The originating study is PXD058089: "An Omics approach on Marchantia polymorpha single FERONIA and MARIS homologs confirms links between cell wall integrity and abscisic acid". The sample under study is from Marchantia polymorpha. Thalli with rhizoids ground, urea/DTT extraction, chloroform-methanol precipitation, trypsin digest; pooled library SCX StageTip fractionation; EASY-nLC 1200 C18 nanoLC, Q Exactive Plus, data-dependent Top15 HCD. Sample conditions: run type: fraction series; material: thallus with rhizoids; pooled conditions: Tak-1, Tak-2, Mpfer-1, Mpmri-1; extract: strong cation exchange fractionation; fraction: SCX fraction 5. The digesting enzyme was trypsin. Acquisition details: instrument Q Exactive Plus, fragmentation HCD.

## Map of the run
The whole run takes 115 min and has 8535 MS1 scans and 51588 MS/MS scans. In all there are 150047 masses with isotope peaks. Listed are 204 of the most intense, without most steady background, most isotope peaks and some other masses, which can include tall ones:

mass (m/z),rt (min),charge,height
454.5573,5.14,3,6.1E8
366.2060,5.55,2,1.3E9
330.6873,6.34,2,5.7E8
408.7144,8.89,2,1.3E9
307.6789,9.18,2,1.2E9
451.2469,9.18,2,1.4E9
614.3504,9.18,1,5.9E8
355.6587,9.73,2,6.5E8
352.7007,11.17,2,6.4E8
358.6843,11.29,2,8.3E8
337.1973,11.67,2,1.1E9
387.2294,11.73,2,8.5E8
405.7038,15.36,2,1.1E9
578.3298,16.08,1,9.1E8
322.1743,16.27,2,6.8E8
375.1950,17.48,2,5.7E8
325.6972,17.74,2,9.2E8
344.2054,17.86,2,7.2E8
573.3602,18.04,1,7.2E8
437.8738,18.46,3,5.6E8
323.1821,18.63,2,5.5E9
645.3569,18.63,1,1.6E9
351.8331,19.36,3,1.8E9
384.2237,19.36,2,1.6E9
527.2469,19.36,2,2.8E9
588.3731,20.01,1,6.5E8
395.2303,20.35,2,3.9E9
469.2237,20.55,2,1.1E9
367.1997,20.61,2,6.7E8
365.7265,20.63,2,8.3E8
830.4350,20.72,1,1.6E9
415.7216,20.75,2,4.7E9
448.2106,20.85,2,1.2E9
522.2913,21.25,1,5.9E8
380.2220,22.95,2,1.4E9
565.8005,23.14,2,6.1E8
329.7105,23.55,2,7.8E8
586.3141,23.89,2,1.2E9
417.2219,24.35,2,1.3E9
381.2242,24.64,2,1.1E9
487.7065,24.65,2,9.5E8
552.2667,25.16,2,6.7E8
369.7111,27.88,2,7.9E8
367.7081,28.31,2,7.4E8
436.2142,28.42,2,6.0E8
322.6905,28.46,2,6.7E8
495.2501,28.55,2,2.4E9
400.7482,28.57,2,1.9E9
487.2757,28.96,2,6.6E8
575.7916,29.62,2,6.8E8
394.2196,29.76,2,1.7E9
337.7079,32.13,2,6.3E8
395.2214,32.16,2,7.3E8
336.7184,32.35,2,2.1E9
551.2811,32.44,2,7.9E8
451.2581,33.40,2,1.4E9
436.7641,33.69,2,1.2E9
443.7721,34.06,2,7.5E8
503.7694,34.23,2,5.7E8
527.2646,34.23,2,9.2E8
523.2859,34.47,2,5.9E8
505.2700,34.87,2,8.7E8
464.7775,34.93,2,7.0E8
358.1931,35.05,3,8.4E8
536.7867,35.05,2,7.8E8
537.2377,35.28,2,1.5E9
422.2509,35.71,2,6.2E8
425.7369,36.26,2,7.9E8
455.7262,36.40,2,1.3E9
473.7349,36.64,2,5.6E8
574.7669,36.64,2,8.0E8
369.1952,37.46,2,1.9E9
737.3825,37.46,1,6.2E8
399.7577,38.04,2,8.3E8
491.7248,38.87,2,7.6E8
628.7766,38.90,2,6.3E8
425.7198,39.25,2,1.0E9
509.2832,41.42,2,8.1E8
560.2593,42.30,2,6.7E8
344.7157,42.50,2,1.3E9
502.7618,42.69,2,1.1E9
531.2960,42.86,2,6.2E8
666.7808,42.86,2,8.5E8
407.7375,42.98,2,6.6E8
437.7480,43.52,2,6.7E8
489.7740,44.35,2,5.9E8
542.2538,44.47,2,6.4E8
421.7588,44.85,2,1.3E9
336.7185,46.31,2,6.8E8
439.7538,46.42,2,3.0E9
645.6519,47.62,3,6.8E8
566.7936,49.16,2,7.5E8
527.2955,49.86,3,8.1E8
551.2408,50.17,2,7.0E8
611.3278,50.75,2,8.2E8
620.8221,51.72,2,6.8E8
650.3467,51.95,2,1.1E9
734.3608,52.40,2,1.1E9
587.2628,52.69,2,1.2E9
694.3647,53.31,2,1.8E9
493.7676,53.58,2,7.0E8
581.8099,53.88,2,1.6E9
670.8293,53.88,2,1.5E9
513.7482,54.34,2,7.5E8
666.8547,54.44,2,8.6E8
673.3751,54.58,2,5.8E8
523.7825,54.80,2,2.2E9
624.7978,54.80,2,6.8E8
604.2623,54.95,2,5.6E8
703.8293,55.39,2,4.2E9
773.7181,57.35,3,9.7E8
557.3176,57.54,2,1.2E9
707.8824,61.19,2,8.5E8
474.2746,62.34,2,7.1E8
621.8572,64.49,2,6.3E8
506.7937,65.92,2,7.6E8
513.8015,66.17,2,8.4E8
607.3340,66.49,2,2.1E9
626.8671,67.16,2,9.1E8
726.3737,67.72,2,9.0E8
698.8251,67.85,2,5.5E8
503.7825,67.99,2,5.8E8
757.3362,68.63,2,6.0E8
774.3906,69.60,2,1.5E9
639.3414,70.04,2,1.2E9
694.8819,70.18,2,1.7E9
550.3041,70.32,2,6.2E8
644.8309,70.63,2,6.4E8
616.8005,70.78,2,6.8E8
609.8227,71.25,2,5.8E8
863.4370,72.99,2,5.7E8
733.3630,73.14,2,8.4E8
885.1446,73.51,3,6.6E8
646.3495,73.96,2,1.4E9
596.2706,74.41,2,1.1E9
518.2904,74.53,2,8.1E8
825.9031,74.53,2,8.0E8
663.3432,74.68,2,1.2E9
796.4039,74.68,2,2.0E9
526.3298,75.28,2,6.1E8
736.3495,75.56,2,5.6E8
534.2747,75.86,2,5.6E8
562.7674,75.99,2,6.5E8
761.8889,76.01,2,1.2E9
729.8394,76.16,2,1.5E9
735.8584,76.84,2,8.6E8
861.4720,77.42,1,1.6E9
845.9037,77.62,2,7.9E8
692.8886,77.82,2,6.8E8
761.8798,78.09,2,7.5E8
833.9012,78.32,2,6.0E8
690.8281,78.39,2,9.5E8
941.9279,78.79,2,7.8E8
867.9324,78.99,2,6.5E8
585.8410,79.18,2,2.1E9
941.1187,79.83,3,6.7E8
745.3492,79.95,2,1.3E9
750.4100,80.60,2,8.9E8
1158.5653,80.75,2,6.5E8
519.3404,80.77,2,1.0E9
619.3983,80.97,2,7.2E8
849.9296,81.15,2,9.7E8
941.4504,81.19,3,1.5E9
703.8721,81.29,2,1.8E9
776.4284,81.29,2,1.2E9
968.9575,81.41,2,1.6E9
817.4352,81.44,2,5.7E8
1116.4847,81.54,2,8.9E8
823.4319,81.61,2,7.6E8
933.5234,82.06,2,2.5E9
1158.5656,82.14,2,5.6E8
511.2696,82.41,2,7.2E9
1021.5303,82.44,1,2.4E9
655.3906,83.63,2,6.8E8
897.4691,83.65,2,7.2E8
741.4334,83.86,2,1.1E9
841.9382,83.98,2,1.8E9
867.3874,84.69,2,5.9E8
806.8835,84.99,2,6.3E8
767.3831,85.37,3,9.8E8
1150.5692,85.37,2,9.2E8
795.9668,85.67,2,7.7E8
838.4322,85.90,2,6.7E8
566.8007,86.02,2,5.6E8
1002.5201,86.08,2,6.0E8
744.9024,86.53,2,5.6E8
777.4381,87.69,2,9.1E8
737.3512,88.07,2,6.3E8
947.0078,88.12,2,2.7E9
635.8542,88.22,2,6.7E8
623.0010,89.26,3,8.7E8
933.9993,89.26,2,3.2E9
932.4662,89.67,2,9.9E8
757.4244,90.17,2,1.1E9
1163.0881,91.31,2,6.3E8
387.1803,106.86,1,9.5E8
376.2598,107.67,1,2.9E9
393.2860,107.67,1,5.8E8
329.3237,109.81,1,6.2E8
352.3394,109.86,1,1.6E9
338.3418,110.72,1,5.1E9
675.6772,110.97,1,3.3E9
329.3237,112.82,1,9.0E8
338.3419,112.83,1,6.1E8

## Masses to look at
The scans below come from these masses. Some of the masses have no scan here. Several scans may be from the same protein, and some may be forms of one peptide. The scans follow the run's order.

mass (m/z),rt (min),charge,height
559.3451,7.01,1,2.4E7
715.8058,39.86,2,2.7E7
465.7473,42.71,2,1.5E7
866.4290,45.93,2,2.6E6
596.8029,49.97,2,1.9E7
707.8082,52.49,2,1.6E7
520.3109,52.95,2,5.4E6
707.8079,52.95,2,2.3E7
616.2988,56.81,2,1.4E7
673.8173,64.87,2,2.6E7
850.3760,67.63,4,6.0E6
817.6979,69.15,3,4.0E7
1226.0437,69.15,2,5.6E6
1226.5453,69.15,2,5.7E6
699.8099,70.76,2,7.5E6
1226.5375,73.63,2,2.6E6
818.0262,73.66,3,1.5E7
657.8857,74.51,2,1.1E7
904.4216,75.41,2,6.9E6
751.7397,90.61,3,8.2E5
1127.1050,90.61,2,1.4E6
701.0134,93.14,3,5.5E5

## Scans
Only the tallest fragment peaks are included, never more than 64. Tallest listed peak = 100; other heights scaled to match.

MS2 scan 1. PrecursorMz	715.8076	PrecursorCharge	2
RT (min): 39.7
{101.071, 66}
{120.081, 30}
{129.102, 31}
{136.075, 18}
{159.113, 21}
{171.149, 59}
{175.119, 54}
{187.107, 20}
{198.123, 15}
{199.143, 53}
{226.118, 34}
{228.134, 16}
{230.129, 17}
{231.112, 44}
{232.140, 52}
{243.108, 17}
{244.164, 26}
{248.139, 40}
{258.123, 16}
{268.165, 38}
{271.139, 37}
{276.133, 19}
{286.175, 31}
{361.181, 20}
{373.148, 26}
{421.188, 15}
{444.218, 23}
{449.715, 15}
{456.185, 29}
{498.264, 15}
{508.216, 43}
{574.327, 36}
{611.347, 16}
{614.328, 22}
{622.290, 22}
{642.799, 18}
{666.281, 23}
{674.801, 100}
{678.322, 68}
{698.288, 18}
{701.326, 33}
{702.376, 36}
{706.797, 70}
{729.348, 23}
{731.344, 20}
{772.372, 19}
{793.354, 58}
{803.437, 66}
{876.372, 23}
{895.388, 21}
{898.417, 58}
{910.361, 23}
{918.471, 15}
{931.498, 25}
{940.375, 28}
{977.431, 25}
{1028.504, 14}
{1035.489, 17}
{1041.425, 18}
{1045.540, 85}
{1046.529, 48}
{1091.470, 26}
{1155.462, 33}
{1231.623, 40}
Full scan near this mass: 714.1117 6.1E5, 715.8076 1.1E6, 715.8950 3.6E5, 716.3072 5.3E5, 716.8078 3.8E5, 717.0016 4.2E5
Fragment assignments: {"175.12": "y1 +R", "232.14": "y2 +G", "361.18": "y3 +E", "508.22": "y4 +M(ox)", "678.32": "y6 +GI", "793.35": "y7 +D", "940.38": "y8 +M(ox)", "1041.43": "y9 +T", "1155.46": "y10 +N", "276.13": "b2 +QF", "444.22": "y4-CH4SO", "729.35": "y7-CH4SO", "977.43": "y9-CH4SO", "1091.47": "y10-CH4SO", "258.12": "b2-H2O", "373.15": "b3-NH3", "101.07": "a1", "248.14": "a2", "706.80": "precursor-H2O++", "120.08": "F immonium"}
Candidate peptides: {"QFNTM(ox)DGIM(ox)EGR": "very strong"}
Source protein: H(+)-exporting diphosphatase (AXG93_4689s1650, A0A176WKK0)

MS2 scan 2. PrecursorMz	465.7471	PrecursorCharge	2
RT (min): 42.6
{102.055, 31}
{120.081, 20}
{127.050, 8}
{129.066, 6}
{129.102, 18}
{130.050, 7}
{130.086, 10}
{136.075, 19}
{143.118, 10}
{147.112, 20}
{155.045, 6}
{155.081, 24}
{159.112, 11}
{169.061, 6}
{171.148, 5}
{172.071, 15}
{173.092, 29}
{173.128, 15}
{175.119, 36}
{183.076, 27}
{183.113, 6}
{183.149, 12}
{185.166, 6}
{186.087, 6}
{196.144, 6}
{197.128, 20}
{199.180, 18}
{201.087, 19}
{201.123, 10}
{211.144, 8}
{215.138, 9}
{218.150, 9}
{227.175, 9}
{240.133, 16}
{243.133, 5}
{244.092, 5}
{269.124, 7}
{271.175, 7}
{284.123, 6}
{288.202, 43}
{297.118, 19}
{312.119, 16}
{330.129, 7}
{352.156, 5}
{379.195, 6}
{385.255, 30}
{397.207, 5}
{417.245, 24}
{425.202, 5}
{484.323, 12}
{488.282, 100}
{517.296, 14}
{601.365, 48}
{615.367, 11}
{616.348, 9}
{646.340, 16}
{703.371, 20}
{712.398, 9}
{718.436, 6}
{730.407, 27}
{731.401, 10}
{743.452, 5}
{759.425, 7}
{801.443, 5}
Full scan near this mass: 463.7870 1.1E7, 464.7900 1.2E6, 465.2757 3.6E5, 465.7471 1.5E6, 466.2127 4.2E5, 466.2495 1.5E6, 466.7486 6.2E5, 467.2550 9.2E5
Fragment assignments: {"175.12": "y1 +R", "288.20": "y2 +L", "417.25": "y3 +E", "488.28": "y4 +A", "601.37": "y5 +I", "730.41": "y6 +E", "801.44": "y7 +A", "201.09": "b2 +EA", "330.13": "b3 +E", "271.18": "y2-NH3", "712.40": "y6-H2O", "183.08": "b2-H2O", "312.12": "b3-H2O", "425.20": "b4-H2O", "102.06": "a1", "173.09": "a2", "215.14": "internal-EI-CO", "243.13": "internal-EI"}
Candidate peptides: {"EAEIAELR": "strong", "EAELAELR": "very weak"}
Source protein: VPS37 C-terminal domain-containing protein (AXG93_1860s1100, A0A176VG58)

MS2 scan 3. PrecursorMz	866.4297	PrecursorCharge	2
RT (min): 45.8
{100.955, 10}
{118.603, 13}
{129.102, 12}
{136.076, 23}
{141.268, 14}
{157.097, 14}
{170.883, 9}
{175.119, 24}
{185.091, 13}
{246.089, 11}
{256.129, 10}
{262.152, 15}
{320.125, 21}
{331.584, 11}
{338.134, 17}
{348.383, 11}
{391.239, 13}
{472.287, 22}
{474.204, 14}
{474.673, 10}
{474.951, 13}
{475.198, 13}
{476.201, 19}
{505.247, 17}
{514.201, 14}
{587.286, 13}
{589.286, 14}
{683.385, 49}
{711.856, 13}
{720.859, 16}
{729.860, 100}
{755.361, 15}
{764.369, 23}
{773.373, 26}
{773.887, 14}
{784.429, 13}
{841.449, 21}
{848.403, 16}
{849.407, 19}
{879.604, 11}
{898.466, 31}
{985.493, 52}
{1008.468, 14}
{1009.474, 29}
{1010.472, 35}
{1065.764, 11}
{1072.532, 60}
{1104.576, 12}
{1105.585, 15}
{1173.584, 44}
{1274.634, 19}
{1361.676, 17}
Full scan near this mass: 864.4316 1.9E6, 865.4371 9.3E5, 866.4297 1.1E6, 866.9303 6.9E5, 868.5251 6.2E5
Fragment assignments: {"175.12": "y1 +R", "262.15": "y2 +S", "472.29": "y4 +PL", "683.39": "y6 +PN", "784.43": "y7 +T", "841.45": "y8 +G", "898.47": "y9 +G", "985.49": "y10 +S", "1072.53": "y11 +S", "1173.58": "y12 +T", "587.29": "y12++", "1274.63": "y13 +T", "1361.68": "y14 +S", "729.86": "y15++ +P", "773.37": "y16++ +S", "720.86": "y15-H2O++", "764.37": "y16-H2O++", "256.13": "b3-H2O", "157.10": "internal-SP-CO", "185.09": "internal-SP"}
Candidate peptides: {"VSSPSTTSSGGTPNPLSR": "very strong"}
Source protein: VPS37 C-terminal domain-containing protein (AXG93_1860s1100, A0A176VG58)

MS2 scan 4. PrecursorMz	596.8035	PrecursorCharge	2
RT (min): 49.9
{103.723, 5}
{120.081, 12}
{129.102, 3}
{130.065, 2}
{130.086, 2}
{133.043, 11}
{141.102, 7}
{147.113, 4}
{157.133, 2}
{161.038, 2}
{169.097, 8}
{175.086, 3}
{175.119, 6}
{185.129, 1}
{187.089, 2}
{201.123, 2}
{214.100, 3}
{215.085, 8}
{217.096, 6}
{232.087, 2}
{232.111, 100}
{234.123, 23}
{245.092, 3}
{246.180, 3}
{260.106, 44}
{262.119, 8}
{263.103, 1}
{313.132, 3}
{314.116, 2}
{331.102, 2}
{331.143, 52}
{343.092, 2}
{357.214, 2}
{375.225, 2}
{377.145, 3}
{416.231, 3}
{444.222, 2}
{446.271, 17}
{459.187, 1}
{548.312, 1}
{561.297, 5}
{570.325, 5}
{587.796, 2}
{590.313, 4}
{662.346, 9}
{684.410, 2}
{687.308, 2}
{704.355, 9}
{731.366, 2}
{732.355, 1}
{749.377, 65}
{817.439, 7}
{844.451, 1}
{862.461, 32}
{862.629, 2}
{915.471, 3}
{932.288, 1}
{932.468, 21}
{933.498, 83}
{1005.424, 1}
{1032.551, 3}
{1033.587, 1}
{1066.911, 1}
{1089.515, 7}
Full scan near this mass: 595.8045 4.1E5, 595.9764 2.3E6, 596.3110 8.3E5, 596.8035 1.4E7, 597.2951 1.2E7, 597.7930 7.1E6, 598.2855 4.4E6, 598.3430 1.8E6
Fragment assignments: {"175.12": "y1 +R", "446.27": "y4 +ASL", "561.30": "y5 +D", "662.35": "y6 +T", "749.38": "y7 +S", "862.46": "y8 +I", "933.50": "y9 +A", "260.11": "b2 +C(cam)V", "331.14": "b3 +A", "444.22": "b4 +I", "731.37": "y7-H2O", "732.36": "y7-NH3", "844.45": "y8-H2O", "313.13": "b3-H2O", "133.04": "a1", "232.11": "a2", "416.23": "a4", "587.80": "precursor-H2O++", "157.13": "internal-AI-CO", "185.13": "internal-AI", "201.12": "internal-IS"}
Candidate peptides: {"C(cam)VAISTDASLR": "very strong"}
Source protein: H(+)-exporting diphosphatase (AXG93_4689s1650, A0A176WKK0)
Another precursor seems to contribute: NFDLNSQEVK [z=2] - y1 147.11, y2 246.18, b2 262.12, y3 375.23, b3 377.15, y5 590.31, y6 704.36, y7 817.44, y8 932.47

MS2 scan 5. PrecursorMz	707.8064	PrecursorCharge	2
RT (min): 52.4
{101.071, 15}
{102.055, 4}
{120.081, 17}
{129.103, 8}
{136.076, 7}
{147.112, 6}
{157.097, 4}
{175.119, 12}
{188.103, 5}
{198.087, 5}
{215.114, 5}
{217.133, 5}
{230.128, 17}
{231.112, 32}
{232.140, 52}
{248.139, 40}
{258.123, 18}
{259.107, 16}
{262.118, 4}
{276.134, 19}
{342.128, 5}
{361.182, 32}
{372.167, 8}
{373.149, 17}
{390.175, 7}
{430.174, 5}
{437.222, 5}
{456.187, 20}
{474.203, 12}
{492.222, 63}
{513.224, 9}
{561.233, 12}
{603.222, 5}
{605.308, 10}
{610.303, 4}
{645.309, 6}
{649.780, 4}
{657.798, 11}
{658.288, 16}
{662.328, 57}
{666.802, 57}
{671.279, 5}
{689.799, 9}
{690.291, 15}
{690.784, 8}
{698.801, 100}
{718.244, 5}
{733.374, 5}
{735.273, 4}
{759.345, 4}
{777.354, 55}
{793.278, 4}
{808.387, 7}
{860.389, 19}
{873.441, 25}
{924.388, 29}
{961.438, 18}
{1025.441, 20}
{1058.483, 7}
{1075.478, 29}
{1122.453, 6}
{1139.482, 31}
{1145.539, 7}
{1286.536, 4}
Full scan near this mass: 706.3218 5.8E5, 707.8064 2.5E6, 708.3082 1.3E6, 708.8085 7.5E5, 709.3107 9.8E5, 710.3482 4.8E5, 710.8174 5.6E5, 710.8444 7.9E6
Compared with scan 1, the neutral mass is about 16.00 Da lighter. Recurring here: that scan's b2, y1, y2 and y3. Moved by the same mass: scan 1's y4 to 492.22, y6 to 662.33, y7 to 777.35, y8 to 924.39, y9 to 1025.44.
Fragment assignments: {"175.12": "y1 +R", "232.14": "y2 +G", "361.18": "y3 +E", "492.22": "y4 +M", "605.31": "y5 +I", "662.33": "y6 +G", "777.35": "y7 +D", "924.39": "y8 +M(ox)", "1025.44": "y9 +T", "513.22": "y9++", "1139.48": "y10 +N", "1286.54": "y11 +F", "276.13": "b2 +QF", "390.18": "b3 +N", "215.11": "y2-NH3", "759.35": "y7-H2O", "860.39": "y8-CH4SO", "961.44": "y9-CH4SO", "1075.48": "y10-CH4SO", "1122.45": "y10-NH3", "561.23": "y10-H2O++", "258.12": "b2-H2O", "259.11": "b2-NH3", "372.17": "b3-H2O", "373.15": "b3-NH3", "735.27": "b6-H2O", "793.28": "b7-NH3", "101.07": "a1", "248.14": "a2", "698.80": "precursor-H2O++", "262.12": "internal-FN", "102.06": "E immonium", "120.08": "F immonium"}
Candidate peptides: {"QFNTM(ox)DGIMEGR": "very strong"}
Source protein: H(+)-exporting diphosphatase (AXG93_4689s1650, A0A176WKK0)

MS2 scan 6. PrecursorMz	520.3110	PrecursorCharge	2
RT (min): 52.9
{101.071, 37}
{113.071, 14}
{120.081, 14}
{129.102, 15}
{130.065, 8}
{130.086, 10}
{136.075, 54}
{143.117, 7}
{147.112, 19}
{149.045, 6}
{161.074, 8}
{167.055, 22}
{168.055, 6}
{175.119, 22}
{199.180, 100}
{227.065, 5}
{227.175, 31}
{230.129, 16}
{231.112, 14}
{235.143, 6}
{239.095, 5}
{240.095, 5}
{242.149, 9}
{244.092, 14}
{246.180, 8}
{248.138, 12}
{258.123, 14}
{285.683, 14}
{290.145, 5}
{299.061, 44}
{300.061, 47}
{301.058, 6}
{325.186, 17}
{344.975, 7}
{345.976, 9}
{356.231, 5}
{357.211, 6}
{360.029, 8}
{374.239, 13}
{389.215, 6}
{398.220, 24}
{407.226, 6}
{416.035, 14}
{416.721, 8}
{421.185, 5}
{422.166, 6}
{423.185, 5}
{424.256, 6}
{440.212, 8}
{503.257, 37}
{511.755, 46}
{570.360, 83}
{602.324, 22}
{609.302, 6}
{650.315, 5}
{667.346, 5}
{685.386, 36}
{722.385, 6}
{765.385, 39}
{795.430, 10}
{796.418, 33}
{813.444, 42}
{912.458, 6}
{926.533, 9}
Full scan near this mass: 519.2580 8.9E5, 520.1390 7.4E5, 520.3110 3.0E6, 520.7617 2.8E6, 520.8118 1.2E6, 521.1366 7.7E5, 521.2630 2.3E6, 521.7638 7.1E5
Fragment assignments: {"147.11": "y1 +K", "246.18": "y2 +V", "374.24": "y3 +Q", "570.36": "y5 +PV", "285.68": "y5++", "685.39": "y6 +D", "813.44": "y7 +Q", "407.23": "y7++", "926.53": "y8 +L", "227.18": "b2 +LL", "129.10": "y1-H2O", "130.09": "y1-NH3", "356.23": "y3-H2O", "357.21": "y3-NH3", "795.43": "y7-H2O", "796.42": "y7-NH3", "398.22": "y7-H2O++", "199.18": "a2", "325.19": "internal-PVQ", "424.26": "internal-PVQV", "440.21": "internal-QDPV", "101.07": "Q immonium"}
Candidate peptides: {"LLQDPVQVK": "very strong"}
Source protein: Uncharacterized protein (AXG93_1587s1020, A0A176WQI1)
Another precursor seems to contribute: QFYVNVDR [z=2] - y1 175.12, y2 290.15, y3 389.22, y4 503.26, y5 602.32, y6 765.39, y7 912.46

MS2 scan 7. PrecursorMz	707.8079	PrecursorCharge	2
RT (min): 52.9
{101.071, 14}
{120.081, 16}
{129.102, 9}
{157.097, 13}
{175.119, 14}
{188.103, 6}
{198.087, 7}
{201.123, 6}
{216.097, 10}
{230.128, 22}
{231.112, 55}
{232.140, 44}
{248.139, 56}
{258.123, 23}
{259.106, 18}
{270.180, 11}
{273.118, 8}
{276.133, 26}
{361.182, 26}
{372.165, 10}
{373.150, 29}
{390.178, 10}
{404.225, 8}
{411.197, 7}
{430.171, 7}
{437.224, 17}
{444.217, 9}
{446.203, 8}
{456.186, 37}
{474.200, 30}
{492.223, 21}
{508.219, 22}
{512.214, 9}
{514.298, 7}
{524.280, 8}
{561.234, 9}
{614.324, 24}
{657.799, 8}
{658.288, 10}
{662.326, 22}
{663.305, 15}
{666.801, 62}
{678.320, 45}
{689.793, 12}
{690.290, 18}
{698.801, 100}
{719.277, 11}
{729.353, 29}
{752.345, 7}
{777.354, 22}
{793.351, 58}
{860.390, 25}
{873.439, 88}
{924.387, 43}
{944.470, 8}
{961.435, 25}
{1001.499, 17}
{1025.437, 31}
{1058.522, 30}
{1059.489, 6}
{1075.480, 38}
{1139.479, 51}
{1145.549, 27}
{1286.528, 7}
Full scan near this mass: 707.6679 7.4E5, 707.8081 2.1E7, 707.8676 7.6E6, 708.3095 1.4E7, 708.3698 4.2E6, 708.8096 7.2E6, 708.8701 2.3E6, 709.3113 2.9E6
The same precursor as scan 5. A modification may sit on another residue here, which would move the fragments between the two sites. Shared peaks include scan 5's b2, b3, y1, y2, y3, y8, y9 and y10.
Fragment assignments: {"175.12": "y1 +R", "232.14": "y2 +G", "361.18": "y3 +E", "508.22": "y4 +M(ox)", "678.32": "y6 +GI", "793.35": "y7 +D", "924.39": "y8 +M", "1025.44": "y9 +T", "1139.48": "y10 +N", "276.13": "b2 +QF", "390.18": "b3 +N", "444.22": "y4-CH4SO", "614.32": "y6-CH4SO", "729.35": "y7-CH4SO", "860.39": "y8-CH4SO", "961.44": "y9-CH4SO", "1075.48": "y10-CH4SO", "561.23": "y10-H2O++", "258.12": "b2-H2O", "259.11": "b2-NH3", "372.17": "b3-H2O", "373.15": "b3-NH3", "474.20": "b4-NH3", "719.28": "b6-H2O", "101.07": "a1", "248.14": "a2", "698.80": "precursor-H2O++", "188.10": "internal-NT-CO", "198.09": "internal-NT-H2O", "216.10": "internal-NT", "120.08": "F immonium"}
Candidate peptides: {"QFNTMDGIM(ox)EGR": "strong"}
Source protein: H(+)-exporting diphosphatase (AXG93_4689s1650, A0A176WKK0)
Another precursor seems to contribute: GVLSGGAPLSGDTQR [z=2] - b2 157.10, b3 270.18, y3 404.23, y6 663.31, y8 873.44, y10 1001.50, y11 1058.52, y12 1145.55

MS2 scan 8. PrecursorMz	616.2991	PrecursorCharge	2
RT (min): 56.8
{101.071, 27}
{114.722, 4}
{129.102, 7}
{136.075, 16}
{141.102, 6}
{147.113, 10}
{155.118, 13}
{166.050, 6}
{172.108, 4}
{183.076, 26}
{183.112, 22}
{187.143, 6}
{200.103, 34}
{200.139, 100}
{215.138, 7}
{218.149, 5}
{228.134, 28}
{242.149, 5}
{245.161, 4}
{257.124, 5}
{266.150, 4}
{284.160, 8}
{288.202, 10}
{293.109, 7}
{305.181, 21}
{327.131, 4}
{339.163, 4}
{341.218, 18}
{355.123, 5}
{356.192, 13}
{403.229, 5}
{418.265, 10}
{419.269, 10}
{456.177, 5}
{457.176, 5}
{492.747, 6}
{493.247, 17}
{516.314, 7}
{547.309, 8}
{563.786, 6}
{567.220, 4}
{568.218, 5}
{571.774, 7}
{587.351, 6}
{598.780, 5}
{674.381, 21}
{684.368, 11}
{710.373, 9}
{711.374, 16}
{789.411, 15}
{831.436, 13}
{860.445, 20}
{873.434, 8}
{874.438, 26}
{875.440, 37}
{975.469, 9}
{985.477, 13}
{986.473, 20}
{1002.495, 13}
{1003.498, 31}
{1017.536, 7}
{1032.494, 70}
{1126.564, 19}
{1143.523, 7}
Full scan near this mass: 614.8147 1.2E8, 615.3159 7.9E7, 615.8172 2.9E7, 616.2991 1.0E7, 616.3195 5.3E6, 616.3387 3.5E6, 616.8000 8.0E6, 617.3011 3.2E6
Fragment assignments: {"288.20": "y2 +RL", "403.23": "y3 +D", "516.31": "y4 +L", "587.35": "y5 +A", "674.38": "y6 +S", "789.41": "y7 +D", "860.45": "y8 +A", "975.47": "y9 +D", "1032.49": "y10 +G", "200.10": "b2 +AQ", "257.12": "b3 +G", "1143.52": "y11-NH3", "571.77": "y11-H2O++", "183.08": "b2-NH3", "355.12": "b4-NH3", "172.11": "a2", "101.07": "Q immonium"}
Candidate peptides: {"AQGDADSALDRL": "very strong"}
Source protein: 40S ribosomal protein S21 (AXG93_1862s1290, A0A176W9D1)

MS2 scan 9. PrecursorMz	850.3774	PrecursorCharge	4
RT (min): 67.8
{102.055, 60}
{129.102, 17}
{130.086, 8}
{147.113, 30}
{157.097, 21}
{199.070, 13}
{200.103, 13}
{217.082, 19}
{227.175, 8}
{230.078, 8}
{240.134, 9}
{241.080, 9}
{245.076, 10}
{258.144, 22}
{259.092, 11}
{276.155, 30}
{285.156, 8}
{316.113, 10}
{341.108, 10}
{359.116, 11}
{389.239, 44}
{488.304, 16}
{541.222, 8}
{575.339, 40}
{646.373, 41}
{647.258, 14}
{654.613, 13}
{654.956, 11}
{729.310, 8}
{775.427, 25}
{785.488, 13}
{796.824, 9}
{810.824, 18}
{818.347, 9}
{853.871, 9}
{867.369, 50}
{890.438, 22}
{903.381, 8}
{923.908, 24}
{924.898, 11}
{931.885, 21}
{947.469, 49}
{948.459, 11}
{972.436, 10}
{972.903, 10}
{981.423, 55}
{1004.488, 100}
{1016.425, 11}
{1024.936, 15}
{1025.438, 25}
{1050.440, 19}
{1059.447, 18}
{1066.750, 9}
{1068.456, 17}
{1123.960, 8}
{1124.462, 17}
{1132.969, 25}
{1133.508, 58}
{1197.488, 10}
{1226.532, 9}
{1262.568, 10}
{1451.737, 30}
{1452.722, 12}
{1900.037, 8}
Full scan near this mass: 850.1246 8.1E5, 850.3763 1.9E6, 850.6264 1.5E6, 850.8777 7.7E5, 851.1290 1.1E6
Fragment assignments: {"147.11": "y1 +K", "276.16": "y2 +E", "389.24": "y3 +I", "488.30": "y4 +V", "575.34": "y5 +S", "646.37": "y6 +A", "775.43": "y7 +E", "890.44": "y8 +D", "947.47": "y9 +G", "1004.49": "y10 +G", "1262.57": "y12 +EE", "1226.53": "y23++", "157.10": "b2 +VG", "130.09": "y1-NH3", "258.14": "y2-H2O", "1059.45": "b22-NH3++", "1123.96": "b23-NH3++", "129.10": "a2", "199.07": "internal-SE-H2O", "217.08": "internal-SE", "227.18": "internal-LL", "230.08": "internal-GGD", "241.08": "internal-EE-H2O", "245.08": "internal-DE", "259.09": "internal-EE", "316.11": "internal-EEG", "359.12": "internal-EGGD", "102.06": "E immonium", "1124.46": "b23-NH3++ isotope"}
Candidate peptides: {"VGGGSSSNGNKN(deam)GHSDYLLDSSEEGGDEASVIEK with an M+2 precursor": "weak", "VGGGSSSN(deam)GNKNGHSDYLLDSSEEGGDEASVIEK with an M+2 precursor": "very weak"}
Source protein: H(+)-exporting diphosphatase (AXG93_4689s1650, A0A176WKK0)

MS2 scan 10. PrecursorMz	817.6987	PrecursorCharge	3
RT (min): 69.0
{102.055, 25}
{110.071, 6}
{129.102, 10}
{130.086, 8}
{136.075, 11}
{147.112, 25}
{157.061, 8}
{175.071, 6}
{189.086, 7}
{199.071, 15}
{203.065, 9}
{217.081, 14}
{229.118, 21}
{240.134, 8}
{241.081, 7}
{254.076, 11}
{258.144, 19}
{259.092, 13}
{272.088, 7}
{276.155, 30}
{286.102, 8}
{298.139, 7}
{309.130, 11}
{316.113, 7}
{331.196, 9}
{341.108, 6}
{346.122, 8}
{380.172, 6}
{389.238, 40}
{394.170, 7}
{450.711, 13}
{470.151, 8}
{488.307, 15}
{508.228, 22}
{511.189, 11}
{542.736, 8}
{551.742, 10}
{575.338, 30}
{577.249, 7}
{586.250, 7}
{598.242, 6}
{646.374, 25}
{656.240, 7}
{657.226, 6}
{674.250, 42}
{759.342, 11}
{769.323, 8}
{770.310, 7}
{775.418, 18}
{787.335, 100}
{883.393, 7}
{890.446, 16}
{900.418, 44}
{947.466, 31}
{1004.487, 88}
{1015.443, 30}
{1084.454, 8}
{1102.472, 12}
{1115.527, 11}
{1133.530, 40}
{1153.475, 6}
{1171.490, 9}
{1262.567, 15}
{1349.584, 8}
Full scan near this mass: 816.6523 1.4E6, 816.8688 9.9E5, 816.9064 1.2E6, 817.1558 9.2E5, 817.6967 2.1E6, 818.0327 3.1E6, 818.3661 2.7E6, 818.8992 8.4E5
Fragment assignments: {"147.11": "y1 +K", "276.16": "y2 +E", "389.24": "y3 +I", "488.31": "y4 +V", "575.34": "y5 +S", "646.37": "y6 +A", "775.42": "y7 +E", "890.45": "y8 +D", "947.47": "y9 +G", "1004.49": "y10 +G", "1133.53": "y11 +E", "1262.57": "y12 +E", "309.13": "b3 +NGH", "511.19": "b5 +SD", "674.25": "b6 +Y", "787.34": "b7 +L", "394.17": "b7++", "900.42": "b8 +L", "450.71": "b8++", "1015.44": "b9 +D", "508.23": "b9++", "1102.47": "b10 +S", "551.74": "b10++", "129.10": "y1-H2O", "130.09": "y1-NH3", "258.14": "y2-H2O", "1115.53": "y11-H2O", "656.24": "b6-H2O", "657.23": "b6-NH3", "769.32": "b7-H2O", "770.31": "b7-NH3", "883.39": "b8-NH3", "542.74": "b10-H2O++", "1171.49": "b11-H2O", "586.25": "b11-H2O++", "759.34": "a7", "157.06": "internal-SS-H2O", "175.07": "internal-SS", "189.09": "internal-SE-CO", "199.07": "internal-SE-H2O", "203.07": "internal-SD", "217.08": "internal-SE", "229.12": "internal-LD", "241.08": "internal-EE-H2O", "259.09": "internal-EE", "316.11": "internal-EEG", "346.12": "internal-SEE", "102.06": "E immonium", "110.07": "H immonium", "136.08": "Y immonium"}
Candidate peptides: {"NGHSDYLLDSSEEGGDEASVIEK": "very strong"}
Source protein: H(+)-exporting diphosphatase (AXG93_4689s1650, A0A176WKK0)

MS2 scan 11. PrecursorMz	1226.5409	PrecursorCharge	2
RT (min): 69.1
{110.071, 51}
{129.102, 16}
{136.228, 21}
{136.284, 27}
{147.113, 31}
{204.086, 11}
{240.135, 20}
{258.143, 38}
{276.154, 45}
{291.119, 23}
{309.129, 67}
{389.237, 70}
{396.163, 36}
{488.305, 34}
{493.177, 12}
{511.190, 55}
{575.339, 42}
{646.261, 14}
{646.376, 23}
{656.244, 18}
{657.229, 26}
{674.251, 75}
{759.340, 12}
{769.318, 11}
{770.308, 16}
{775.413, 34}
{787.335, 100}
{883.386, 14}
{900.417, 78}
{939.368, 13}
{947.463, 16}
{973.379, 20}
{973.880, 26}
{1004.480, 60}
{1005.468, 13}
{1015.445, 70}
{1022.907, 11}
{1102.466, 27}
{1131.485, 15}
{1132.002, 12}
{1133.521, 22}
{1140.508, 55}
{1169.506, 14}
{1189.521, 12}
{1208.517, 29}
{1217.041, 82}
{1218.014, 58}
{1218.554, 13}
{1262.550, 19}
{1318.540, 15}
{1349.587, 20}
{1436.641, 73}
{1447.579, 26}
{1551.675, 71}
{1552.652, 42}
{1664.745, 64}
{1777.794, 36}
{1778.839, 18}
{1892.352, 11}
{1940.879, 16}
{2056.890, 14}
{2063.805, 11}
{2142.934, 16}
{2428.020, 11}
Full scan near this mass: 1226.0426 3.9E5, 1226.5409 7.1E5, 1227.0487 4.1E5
Fragment assignments: {"147.11": "y1 +K", "276.15": "y2 +E", "389.24": "y3 +I", "488.31": "y4 +V", "575.34": "y5 +S", "646.38": "y6 +A", "775.41": "y7 +E", "947.46": "y9 +GD", "1004.48": "y10 +G", "1133.52": "y11 +E", "1262.55": "y12 +E", "1349.59": "y13 +S", "1436.64": "y14 +S", "1551.68": "y15 +D", "1664.75": "y16 +L", "1940.88": "y18 +YL", "2142.93": "y20 +SD", "1140.51": "y21++ +H", "309.13": "b3 +NGH", "396.16": "b4 +S", "511.19": "b5 +D", "674.25": "b6 +Y", "787.34": "b7 +L", "900.42": "b8 +L", "1015.45": "b9 +D", "1102.47": "b10 +S", "1189.52": "b11 +S", "1318.54": "b12 +E", "1447.58": "b13 +E", "129.10": "y1-H2O", "258.14": "y2-H2O", "1131.49": "y21-H2O++", "1132.00": "y21-NH3++", "291.12": "b3-H2O", "493.18": "b5-H2O", "656.24": "b6-H2O", "657.23": "b6-NH3", "769.32": "b7-H2O", "770.31": "b7-NH3", "883.39": "b8-NH3", "973.38": "b19-H2O++", "973.88": "b19-NH3++", "1022.91": "b20-H2O++", "759.34": "a7", "1217.04": "precursor-H2O++", "110.07": "H immonium"}
Candidate peptides: {"NGHSDYLLDSSEEGGDEASVIEK with an M+1 precursor": "very strong"}
Source protein: H(+)-exporting diphosphatase (AXG93_4689s1650, A0A176WKK0)

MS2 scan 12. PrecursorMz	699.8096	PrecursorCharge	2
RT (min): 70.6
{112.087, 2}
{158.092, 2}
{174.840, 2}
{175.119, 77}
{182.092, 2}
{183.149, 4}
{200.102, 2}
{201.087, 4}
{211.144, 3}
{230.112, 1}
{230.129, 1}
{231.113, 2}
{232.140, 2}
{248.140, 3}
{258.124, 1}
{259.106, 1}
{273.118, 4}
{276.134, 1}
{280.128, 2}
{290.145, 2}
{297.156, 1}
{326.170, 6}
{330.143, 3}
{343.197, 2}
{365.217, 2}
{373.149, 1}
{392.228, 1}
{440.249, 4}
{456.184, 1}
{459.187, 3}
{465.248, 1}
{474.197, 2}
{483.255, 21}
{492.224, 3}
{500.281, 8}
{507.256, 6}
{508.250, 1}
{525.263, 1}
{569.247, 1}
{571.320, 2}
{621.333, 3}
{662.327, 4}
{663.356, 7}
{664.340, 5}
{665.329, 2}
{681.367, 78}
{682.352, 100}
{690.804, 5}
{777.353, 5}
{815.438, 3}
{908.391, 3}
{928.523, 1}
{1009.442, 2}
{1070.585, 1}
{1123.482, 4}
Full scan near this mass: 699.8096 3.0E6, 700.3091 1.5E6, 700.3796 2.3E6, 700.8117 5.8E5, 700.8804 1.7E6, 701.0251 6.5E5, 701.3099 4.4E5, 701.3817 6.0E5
Against scan 5, the neutral mass is about 15.99 Da lighter. Recurring here: scan 5's b2, y1, y2, y4, y6 and y7. Moved by the same mass: scan 5's y8 to 908.39, y9 to 1009.44, y10 to 1123.48.
Fragment assignments: {"175.12": "y1 +R", "232.14": "y2 +G", "492.22": "y4 +ME", "662.33": "y6 +GI", "777.35": "y7 +D", "908.39": "y8 +M", "1009.44": "y9 +T", "1123.48": "y10 +N", "276.13": "b2 +QF", "158.09": "y1-NH3", "258.12": "b2-H2O", "259.11": "b2-NH3", "373.15": "b3-NH3", "474.20": "b4-NH3", "248.14": "a2", "690.80": "precursor-H2O++", "112.09": "R-NH3 immonium"}
Candidate peptides: {"QFNTMDGIMEGR": "very strong"}
Source protein: H(+)-exporting diphosphatase (AXG93_4689s1650, A0A176WKK0)

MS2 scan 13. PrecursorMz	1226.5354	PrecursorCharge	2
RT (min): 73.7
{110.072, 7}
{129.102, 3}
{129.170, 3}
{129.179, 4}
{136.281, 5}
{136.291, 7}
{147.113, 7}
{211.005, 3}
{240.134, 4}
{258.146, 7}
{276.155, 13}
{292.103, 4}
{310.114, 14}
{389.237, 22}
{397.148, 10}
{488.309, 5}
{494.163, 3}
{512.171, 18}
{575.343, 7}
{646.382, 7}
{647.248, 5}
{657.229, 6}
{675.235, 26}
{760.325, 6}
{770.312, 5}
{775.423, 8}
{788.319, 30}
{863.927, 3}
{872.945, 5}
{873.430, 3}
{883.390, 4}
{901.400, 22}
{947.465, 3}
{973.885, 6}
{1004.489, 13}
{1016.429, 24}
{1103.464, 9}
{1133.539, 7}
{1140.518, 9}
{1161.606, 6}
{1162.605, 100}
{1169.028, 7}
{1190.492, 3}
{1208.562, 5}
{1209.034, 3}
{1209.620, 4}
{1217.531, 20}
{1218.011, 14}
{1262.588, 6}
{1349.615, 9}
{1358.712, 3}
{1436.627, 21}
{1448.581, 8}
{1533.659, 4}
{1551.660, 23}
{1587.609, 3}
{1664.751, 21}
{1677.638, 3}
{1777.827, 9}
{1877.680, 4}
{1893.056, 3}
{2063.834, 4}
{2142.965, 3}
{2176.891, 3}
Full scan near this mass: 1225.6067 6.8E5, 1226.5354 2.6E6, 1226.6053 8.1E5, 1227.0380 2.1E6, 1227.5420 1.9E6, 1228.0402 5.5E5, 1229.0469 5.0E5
Against scan 10, this peptide measures about 0.98 Da heavier. Recurring here: that scan's y4, y5, y6, y7, y9, y10, y11 and y12. Shifted by that mass: that scan's b3 to 310.11, b5 to 512.17, b6 to 675.24, b7 to 788.32, b8 to 901.40.
Fragment assignments: {"147.11": "y1 +K", "276.16": "y2 +E", "389.24": "y3 +I", "488.31": "y4 +V", "575.34": "y5 +S", "646.38": "y6 +A", "775.42": "y7 +E", "947.47": "y9 +GD", "1004.49": "y10 +G", "1133.54": "y11 +E", "1262.59": "y12 +E", "1349.62": "y13 +S", "1436.63": "y14 +S", "1551.66": "y15 +D", "1664.75": "y16 +L", "1777.83": "y17 +L", "2142.97": "y20 +SDY", "1140.52": "y21++ +H", "1169.03": "y22++ +G", "310.11": "b3 +N(deam)GH", "397.15": "b4 +S", "512.17": "b5 +D", "675.24": "b6 +Y", "788.32": "b7 +L", "901.40": "b8 +L", "1016.43": "b9 +D", "1103.46": "b10 +S", "1190.49": "b11 +S", "1448.58": "b13 +EE", "1677.64": "b16 +GGD", "2063.83": "b20", "2176.89": "b21 +I", "129.10": "y1-H2O", "258.15": "y2-H2O", "873.43": "y8-NH3", "1533.66": "y15-H2O", "292.10": "b3-H2O", "494.16": "b5-H2O", "657.23": "b6-H2O", "770.31": "b7-H2O", "883.39": "b8-H2O", "973.89": "b19-H2O++", "760.33": "a7", "1217.53": "precursor-H2O++", "1218.01": "precursor-NH3++", "110.07": "H immonium"}
Candidate peptides: {"N(deam)GHSDYLLDSSEEGGDEASVIEK": "very strong"}
Source protein: H(+)-exporting diphosphatase (AXG93_4689s1650, A0A176WKK0)

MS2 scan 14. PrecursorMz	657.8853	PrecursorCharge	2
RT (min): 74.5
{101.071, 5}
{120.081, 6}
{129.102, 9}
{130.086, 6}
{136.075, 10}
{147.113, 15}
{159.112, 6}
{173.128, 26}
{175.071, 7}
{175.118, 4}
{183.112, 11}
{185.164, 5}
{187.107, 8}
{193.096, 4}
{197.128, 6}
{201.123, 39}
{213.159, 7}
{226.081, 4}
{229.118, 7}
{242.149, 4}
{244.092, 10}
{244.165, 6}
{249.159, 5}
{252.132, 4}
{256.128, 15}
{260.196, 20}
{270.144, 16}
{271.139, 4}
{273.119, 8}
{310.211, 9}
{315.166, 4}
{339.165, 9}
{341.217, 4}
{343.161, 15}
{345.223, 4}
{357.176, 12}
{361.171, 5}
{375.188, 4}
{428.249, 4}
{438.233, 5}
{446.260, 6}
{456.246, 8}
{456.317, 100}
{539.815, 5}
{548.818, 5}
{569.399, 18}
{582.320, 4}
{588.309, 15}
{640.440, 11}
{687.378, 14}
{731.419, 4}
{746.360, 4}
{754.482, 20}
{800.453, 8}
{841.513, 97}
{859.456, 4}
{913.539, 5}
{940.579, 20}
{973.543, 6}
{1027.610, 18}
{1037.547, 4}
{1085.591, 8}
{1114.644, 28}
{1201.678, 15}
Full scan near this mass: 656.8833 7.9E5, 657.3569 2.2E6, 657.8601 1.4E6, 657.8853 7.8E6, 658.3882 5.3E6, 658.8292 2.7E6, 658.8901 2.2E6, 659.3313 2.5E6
Fragment assignments: {"147.11": "y1 +K", "260.20": "y2 +L", "456.32": "y4 +PV", "569.40": "y5 +L", "640.44": "y6 +A", "754.48": "y7 +N", "841.51": "y8 +S", "940.58": "y9 +V", "1027.61": "y10 +S", "1114.64": "y11 +S", "1201.68": "y12 +S", "201.12": "b2 +LS", "375.19": "b4 +SS", "746.36": "b8", "859.46": "b9 +L", "129.10": "y1-H2O", "130.09": "y1-NH3", "548.82": "y11-H2O++", "183.11": "b2-H2O", "270.14": "b3-H2O", "357.18": "b4-H2O", "456.25": "b5-H2O", "173.13": "a2", "159.11": "internal-SV-CO", "175.07": "internal-SS", "185.16": "internal-VL-CO", "187.11": "internal-SV", "197.13": "internal-PV", "213.16": "internal-VL", "273.12": "internal-SNA", "310.21": "internal-LPV", "361.17": "internal-SSSV"}
Candidate peptides: {"LSSSVSNALPVLK": "very strong"}
Source protein: VPS37 C-terminal domain-containing protein (AXG93_1860s1100, A0A176VG58)
Another precursor seems to contribute: VEGDLLVGADGIR [z=2] - y1 175.12, b2 229.12, y3 345.22, y6 588.31, y7 687.38, y9 913.54, y11 1085.59

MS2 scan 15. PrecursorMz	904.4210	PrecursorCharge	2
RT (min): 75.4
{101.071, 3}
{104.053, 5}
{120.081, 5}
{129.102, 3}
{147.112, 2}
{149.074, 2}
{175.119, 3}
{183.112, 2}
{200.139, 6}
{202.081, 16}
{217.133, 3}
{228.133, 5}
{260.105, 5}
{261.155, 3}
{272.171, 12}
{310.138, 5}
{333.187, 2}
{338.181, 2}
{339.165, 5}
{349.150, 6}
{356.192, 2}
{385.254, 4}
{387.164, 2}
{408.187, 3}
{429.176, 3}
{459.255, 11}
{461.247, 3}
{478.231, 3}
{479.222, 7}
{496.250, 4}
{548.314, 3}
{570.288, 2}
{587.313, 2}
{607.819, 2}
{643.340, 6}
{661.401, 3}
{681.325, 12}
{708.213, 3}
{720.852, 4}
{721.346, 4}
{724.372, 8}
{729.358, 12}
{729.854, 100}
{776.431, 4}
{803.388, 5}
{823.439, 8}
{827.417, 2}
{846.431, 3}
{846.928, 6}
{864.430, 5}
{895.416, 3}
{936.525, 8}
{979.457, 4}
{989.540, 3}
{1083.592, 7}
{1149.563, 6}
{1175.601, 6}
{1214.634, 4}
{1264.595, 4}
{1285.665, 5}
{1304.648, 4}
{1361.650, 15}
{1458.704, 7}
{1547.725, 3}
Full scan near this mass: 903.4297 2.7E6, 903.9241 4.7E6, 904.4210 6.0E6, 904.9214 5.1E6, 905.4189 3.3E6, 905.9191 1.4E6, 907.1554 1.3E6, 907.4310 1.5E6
Fragment assignments: {"175.12": "y1 +R", "272.17": "y2 +P", "385.25": "y3 +I", "548.31": "y4 +Y", "661.40": "y5 +L", "776.43": "y6 +D", "989.54": "y8 +NV", "1175.60": "y10 +GE", "1304.65": "y11 +E", "1547.73": "y13 +NE", "260.11": "b2 +MQ", "101.07": "Q immonium", "104.05": "M immonium"}
Candidate peptides: {"MQNEEGENVDLYIPR with an M+1 precursor": "strong"}
Source protein: 40S ribosomal protein S21 (AXG93_1862s1290, A0A176W9D1)

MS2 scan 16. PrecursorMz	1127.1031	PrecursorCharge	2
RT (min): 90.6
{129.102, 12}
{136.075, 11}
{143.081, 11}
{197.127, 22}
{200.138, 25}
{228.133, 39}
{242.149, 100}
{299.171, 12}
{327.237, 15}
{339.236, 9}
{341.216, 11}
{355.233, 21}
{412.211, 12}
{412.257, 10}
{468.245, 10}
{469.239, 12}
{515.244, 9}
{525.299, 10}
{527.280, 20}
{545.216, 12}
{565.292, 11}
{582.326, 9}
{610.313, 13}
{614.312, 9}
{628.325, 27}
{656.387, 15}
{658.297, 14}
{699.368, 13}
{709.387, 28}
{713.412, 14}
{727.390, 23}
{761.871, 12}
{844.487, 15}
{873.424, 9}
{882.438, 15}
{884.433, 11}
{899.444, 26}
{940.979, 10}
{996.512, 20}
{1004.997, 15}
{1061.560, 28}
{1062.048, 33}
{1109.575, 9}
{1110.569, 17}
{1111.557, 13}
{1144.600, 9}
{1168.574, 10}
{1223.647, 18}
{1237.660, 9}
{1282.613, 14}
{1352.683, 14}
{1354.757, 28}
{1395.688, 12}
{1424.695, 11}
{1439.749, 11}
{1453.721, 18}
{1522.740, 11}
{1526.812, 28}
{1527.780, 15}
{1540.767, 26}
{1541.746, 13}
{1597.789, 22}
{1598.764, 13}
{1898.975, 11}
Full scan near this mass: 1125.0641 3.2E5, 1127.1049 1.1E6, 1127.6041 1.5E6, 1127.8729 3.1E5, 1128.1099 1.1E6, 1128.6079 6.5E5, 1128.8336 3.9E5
Fragment assignments: {"656.39": "y6", "713.41": "y7 +G", "1144.60": "y11", "1354.76": "y13 +PL", "1526.81": "y15 +GD", "1898.98": "y19", "143.08": "b2 +AA", "242.15": "b3 +V", "355.23": "b4 +I", "412.26": "b5 +G", "527.28": "b6 +D", "628.33": "b7 +T", "727.39": "b8 +V", "899.44": "b10 +GD", "996.51": "b11 +P", "1109.58": "b12 +L", "1237.66": "b13 +K", "1352.68": "b14 +D", "1453.72": "b15 +T", "1540.77": "b16 +S", "1597.79": "b17 +G", "1005.00": "b21++", "1061.56": "b22++ +I", "341.22": "y3-H2O", "940.98": "y19-H2O++", "610.31": "b7-H2O", "709.39": "b8-H2O", "1522.74": "b16-H2O", "761.87": "b16-H2O++", "882.44": "b19-H2O++", "327.24": "a4", "200.14": "internal-LN-CO", "228.13": "internal-LN", "339.24": "internal-PLK", "525.30": "internal-PSLNI"}
Candidate peptides: {"AAVIGDTVGDPLKDTSGPSLNIL": "very strong"}
Source protein: H(+)-exporting diphosphatase (AXG93_4689s1650, A0A176WKK0)

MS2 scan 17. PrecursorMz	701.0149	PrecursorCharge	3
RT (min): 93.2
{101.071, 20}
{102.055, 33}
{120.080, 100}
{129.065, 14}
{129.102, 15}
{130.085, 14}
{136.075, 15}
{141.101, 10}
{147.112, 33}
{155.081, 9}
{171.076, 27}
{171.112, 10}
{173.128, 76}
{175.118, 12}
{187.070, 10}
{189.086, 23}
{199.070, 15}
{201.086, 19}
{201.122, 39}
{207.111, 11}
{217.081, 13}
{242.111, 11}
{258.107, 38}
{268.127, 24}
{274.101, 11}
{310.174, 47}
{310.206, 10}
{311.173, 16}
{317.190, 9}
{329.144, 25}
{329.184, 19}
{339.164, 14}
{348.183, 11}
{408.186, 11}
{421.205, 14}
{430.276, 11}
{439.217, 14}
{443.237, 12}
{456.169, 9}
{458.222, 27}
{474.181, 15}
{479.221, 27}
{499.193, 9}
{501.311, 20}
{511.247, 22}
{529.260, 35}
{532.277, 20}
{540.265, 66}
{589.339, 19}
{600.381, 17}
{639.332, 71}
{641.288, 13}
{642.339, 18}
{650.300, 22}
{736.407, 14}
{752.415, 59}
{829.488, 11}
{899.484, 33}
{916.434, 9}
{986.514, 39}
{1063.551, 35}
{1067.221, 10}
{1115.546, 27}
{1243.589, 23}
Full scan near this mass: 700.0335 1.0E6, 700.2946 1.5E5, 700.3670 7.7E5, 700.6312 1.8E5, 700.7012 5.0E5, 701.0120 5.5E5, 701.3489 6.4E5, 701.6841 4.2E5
Fragment assignments: {"147.11": "y1 +K", "310.17": "y2 +Y", "439.22": "y3 +E", "540.27": "y4 +T", "639.33": "y5 +V", "752.42": "y6 +L", "899.48": "y7 +F", "986.51": "y8 +S", "201.12": "b2 +SI", "329.18": "b3 +Q", "458.22": "b4 +E", "529.26": "b5 +A", "642.34": "b6 +I", "129.10": "y1-H2O", "130.09": "y1-NH3", "421.21": "y3-H2O", "311.17": "b3-H2O", "511.25": "b5-H2O", "173.13": "a2", "129.07": "internal-GA", "187.07": "internal-EG", "189.09": "internal-SE-CO", "199.07": "internal-SE-H2O", "201.09": "internal-EA", "217.08": "internal-SE", "258.11": "internal-QE", "274.10": "internal-SEG", "329.14": "internal-QEA", "101.07": "Q immonium", "102.06": "E immonium", "120.08": "F immonium", "136.08": "Y immonium"}
Candidate peptides: {"SIQEAISEGAESFLVTEYK": "very strong"}
Source protein: H(+)-exporting diphosphatase (AXG93_4689s1650, A0A176WKK0)

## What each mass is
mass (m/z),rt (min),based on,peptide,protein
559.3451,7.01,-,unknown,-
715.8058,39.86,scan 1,QFNTM(ox)DGIM(ox)EGR,H(+)-exporting diphosphatase (A0A176WKK0)
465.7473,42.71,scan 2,EAEIAELR,VPS37 C-terminal domain-containing protein (A0A176VG58)
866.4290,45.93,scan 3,VSSPSTTSSGGTPNPLSR,VPS37 C-terminal domain-containing protein (A0A176VG58)
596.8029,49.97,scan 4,C(cam)VAISTDASLR,H(+)-exporting diphosphatase (A0A176WKK0)
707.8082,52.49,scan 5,QFNTM(ox)DGIMEGR,H(+)-exporting diphosphatase (A0A176WKK0)
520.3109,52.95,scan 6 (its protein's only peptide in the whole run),LLQDPVQVK,Uncharacterized protein (A0A176WQI1) (rests on one peptide)
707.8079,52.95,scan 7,QFNTMDGIM(ox)EGR,H(+)-exporting diphosphatase (A0A176WKK0)
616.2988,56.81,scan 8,AQGDADSALDRL,40S ribosomal protein S21 (A0A176W9D1)
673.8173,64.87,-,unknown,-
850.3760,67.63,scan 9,VGGGSSSNGNKN(deam)GHSDYLLDSSEEGGDEASVIEK with an M+2 precursor (uncertain),H(+)-exporting diphosphatase (A0A176WKK0)
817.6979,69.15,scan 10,NGHSDYLLDSSEEGGDEASVIEK,H(+)-exporting diphosphatase (A0A176WKK0)
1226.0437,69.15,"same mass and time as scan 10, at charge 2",NGHSDYLLDSSEEGGDEASVIEK,H(+)-exporting diphosphatase (A0A176WKK0)
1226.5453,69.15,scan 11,NGHSDYLLDSSEEGGDEASVIEK with an M+1 precursor,H(+)-exporting diphosphatase (A0A176WKK0)
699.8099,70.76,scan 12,QFNTMDGIMEGR,H(+)-exporting diphosphatase (A0A176WKK0)
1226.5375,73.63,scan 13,N(deam)GHSDYLLDSSEEGGDEASVIEK,H(+)-exporting diphosphatase (A0A176WKK0)
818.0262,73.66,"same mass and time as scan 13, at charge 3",N(deam)GHSDYLLDSSEEGGDEASVIEK,H(+)-exporting diphosphatase (A0A176WKK0)
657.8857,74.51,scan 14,LSSSVSNALPVLK,VPS37 C-terminal domain-containing protein (A0A176VG58)
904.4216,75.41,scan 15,MQNEEGENVDLYIPR with an M+1 precursor,40S ribosomal protein S21 (A0A176W9D1)
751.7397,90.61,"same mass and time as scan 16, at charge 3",AAVIGDTVGDPLKDTSGPSLNIL,H(+)-exporting diphosphatase (A0A176WKK0)
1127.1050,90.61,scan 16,AAVIGDTVGDPLKDTSGPSLNIL,H(+)-exporting diphosphatase (A0A176WKK0)
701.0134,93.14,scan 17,SIQEAISEGAESFLVTEYK,H(+)-exporting diphosphatase (A0A176WKK0)

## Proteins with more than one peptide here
- Scans 1, 4, 5, 7, 9, 10, 11, 12, 13, 16 and 17: 6 peptides of H(+)-exporting diphosphatase (AXG93_4689s1650, A0A176WKK0). These scans cover residues 38-71, 74-92, 610-621, 629-639 and 717-739 of its 766 residues.
- Scans 2, 3 and 14: 3 peptides of VPS37 C-terminal domain-containing protein (AXG93_1860s1100, A0A176VG58). These scans cover residues 41-58, 79-91 and 143-150 of its 248 residues.
- Scans 8 and 15: 2 peptides of 40S ribosomal protein S21 (AXG93_1862s1290, A0A176W9D1). These scans cover residues 88-102 and 147-158 of its 168 residues.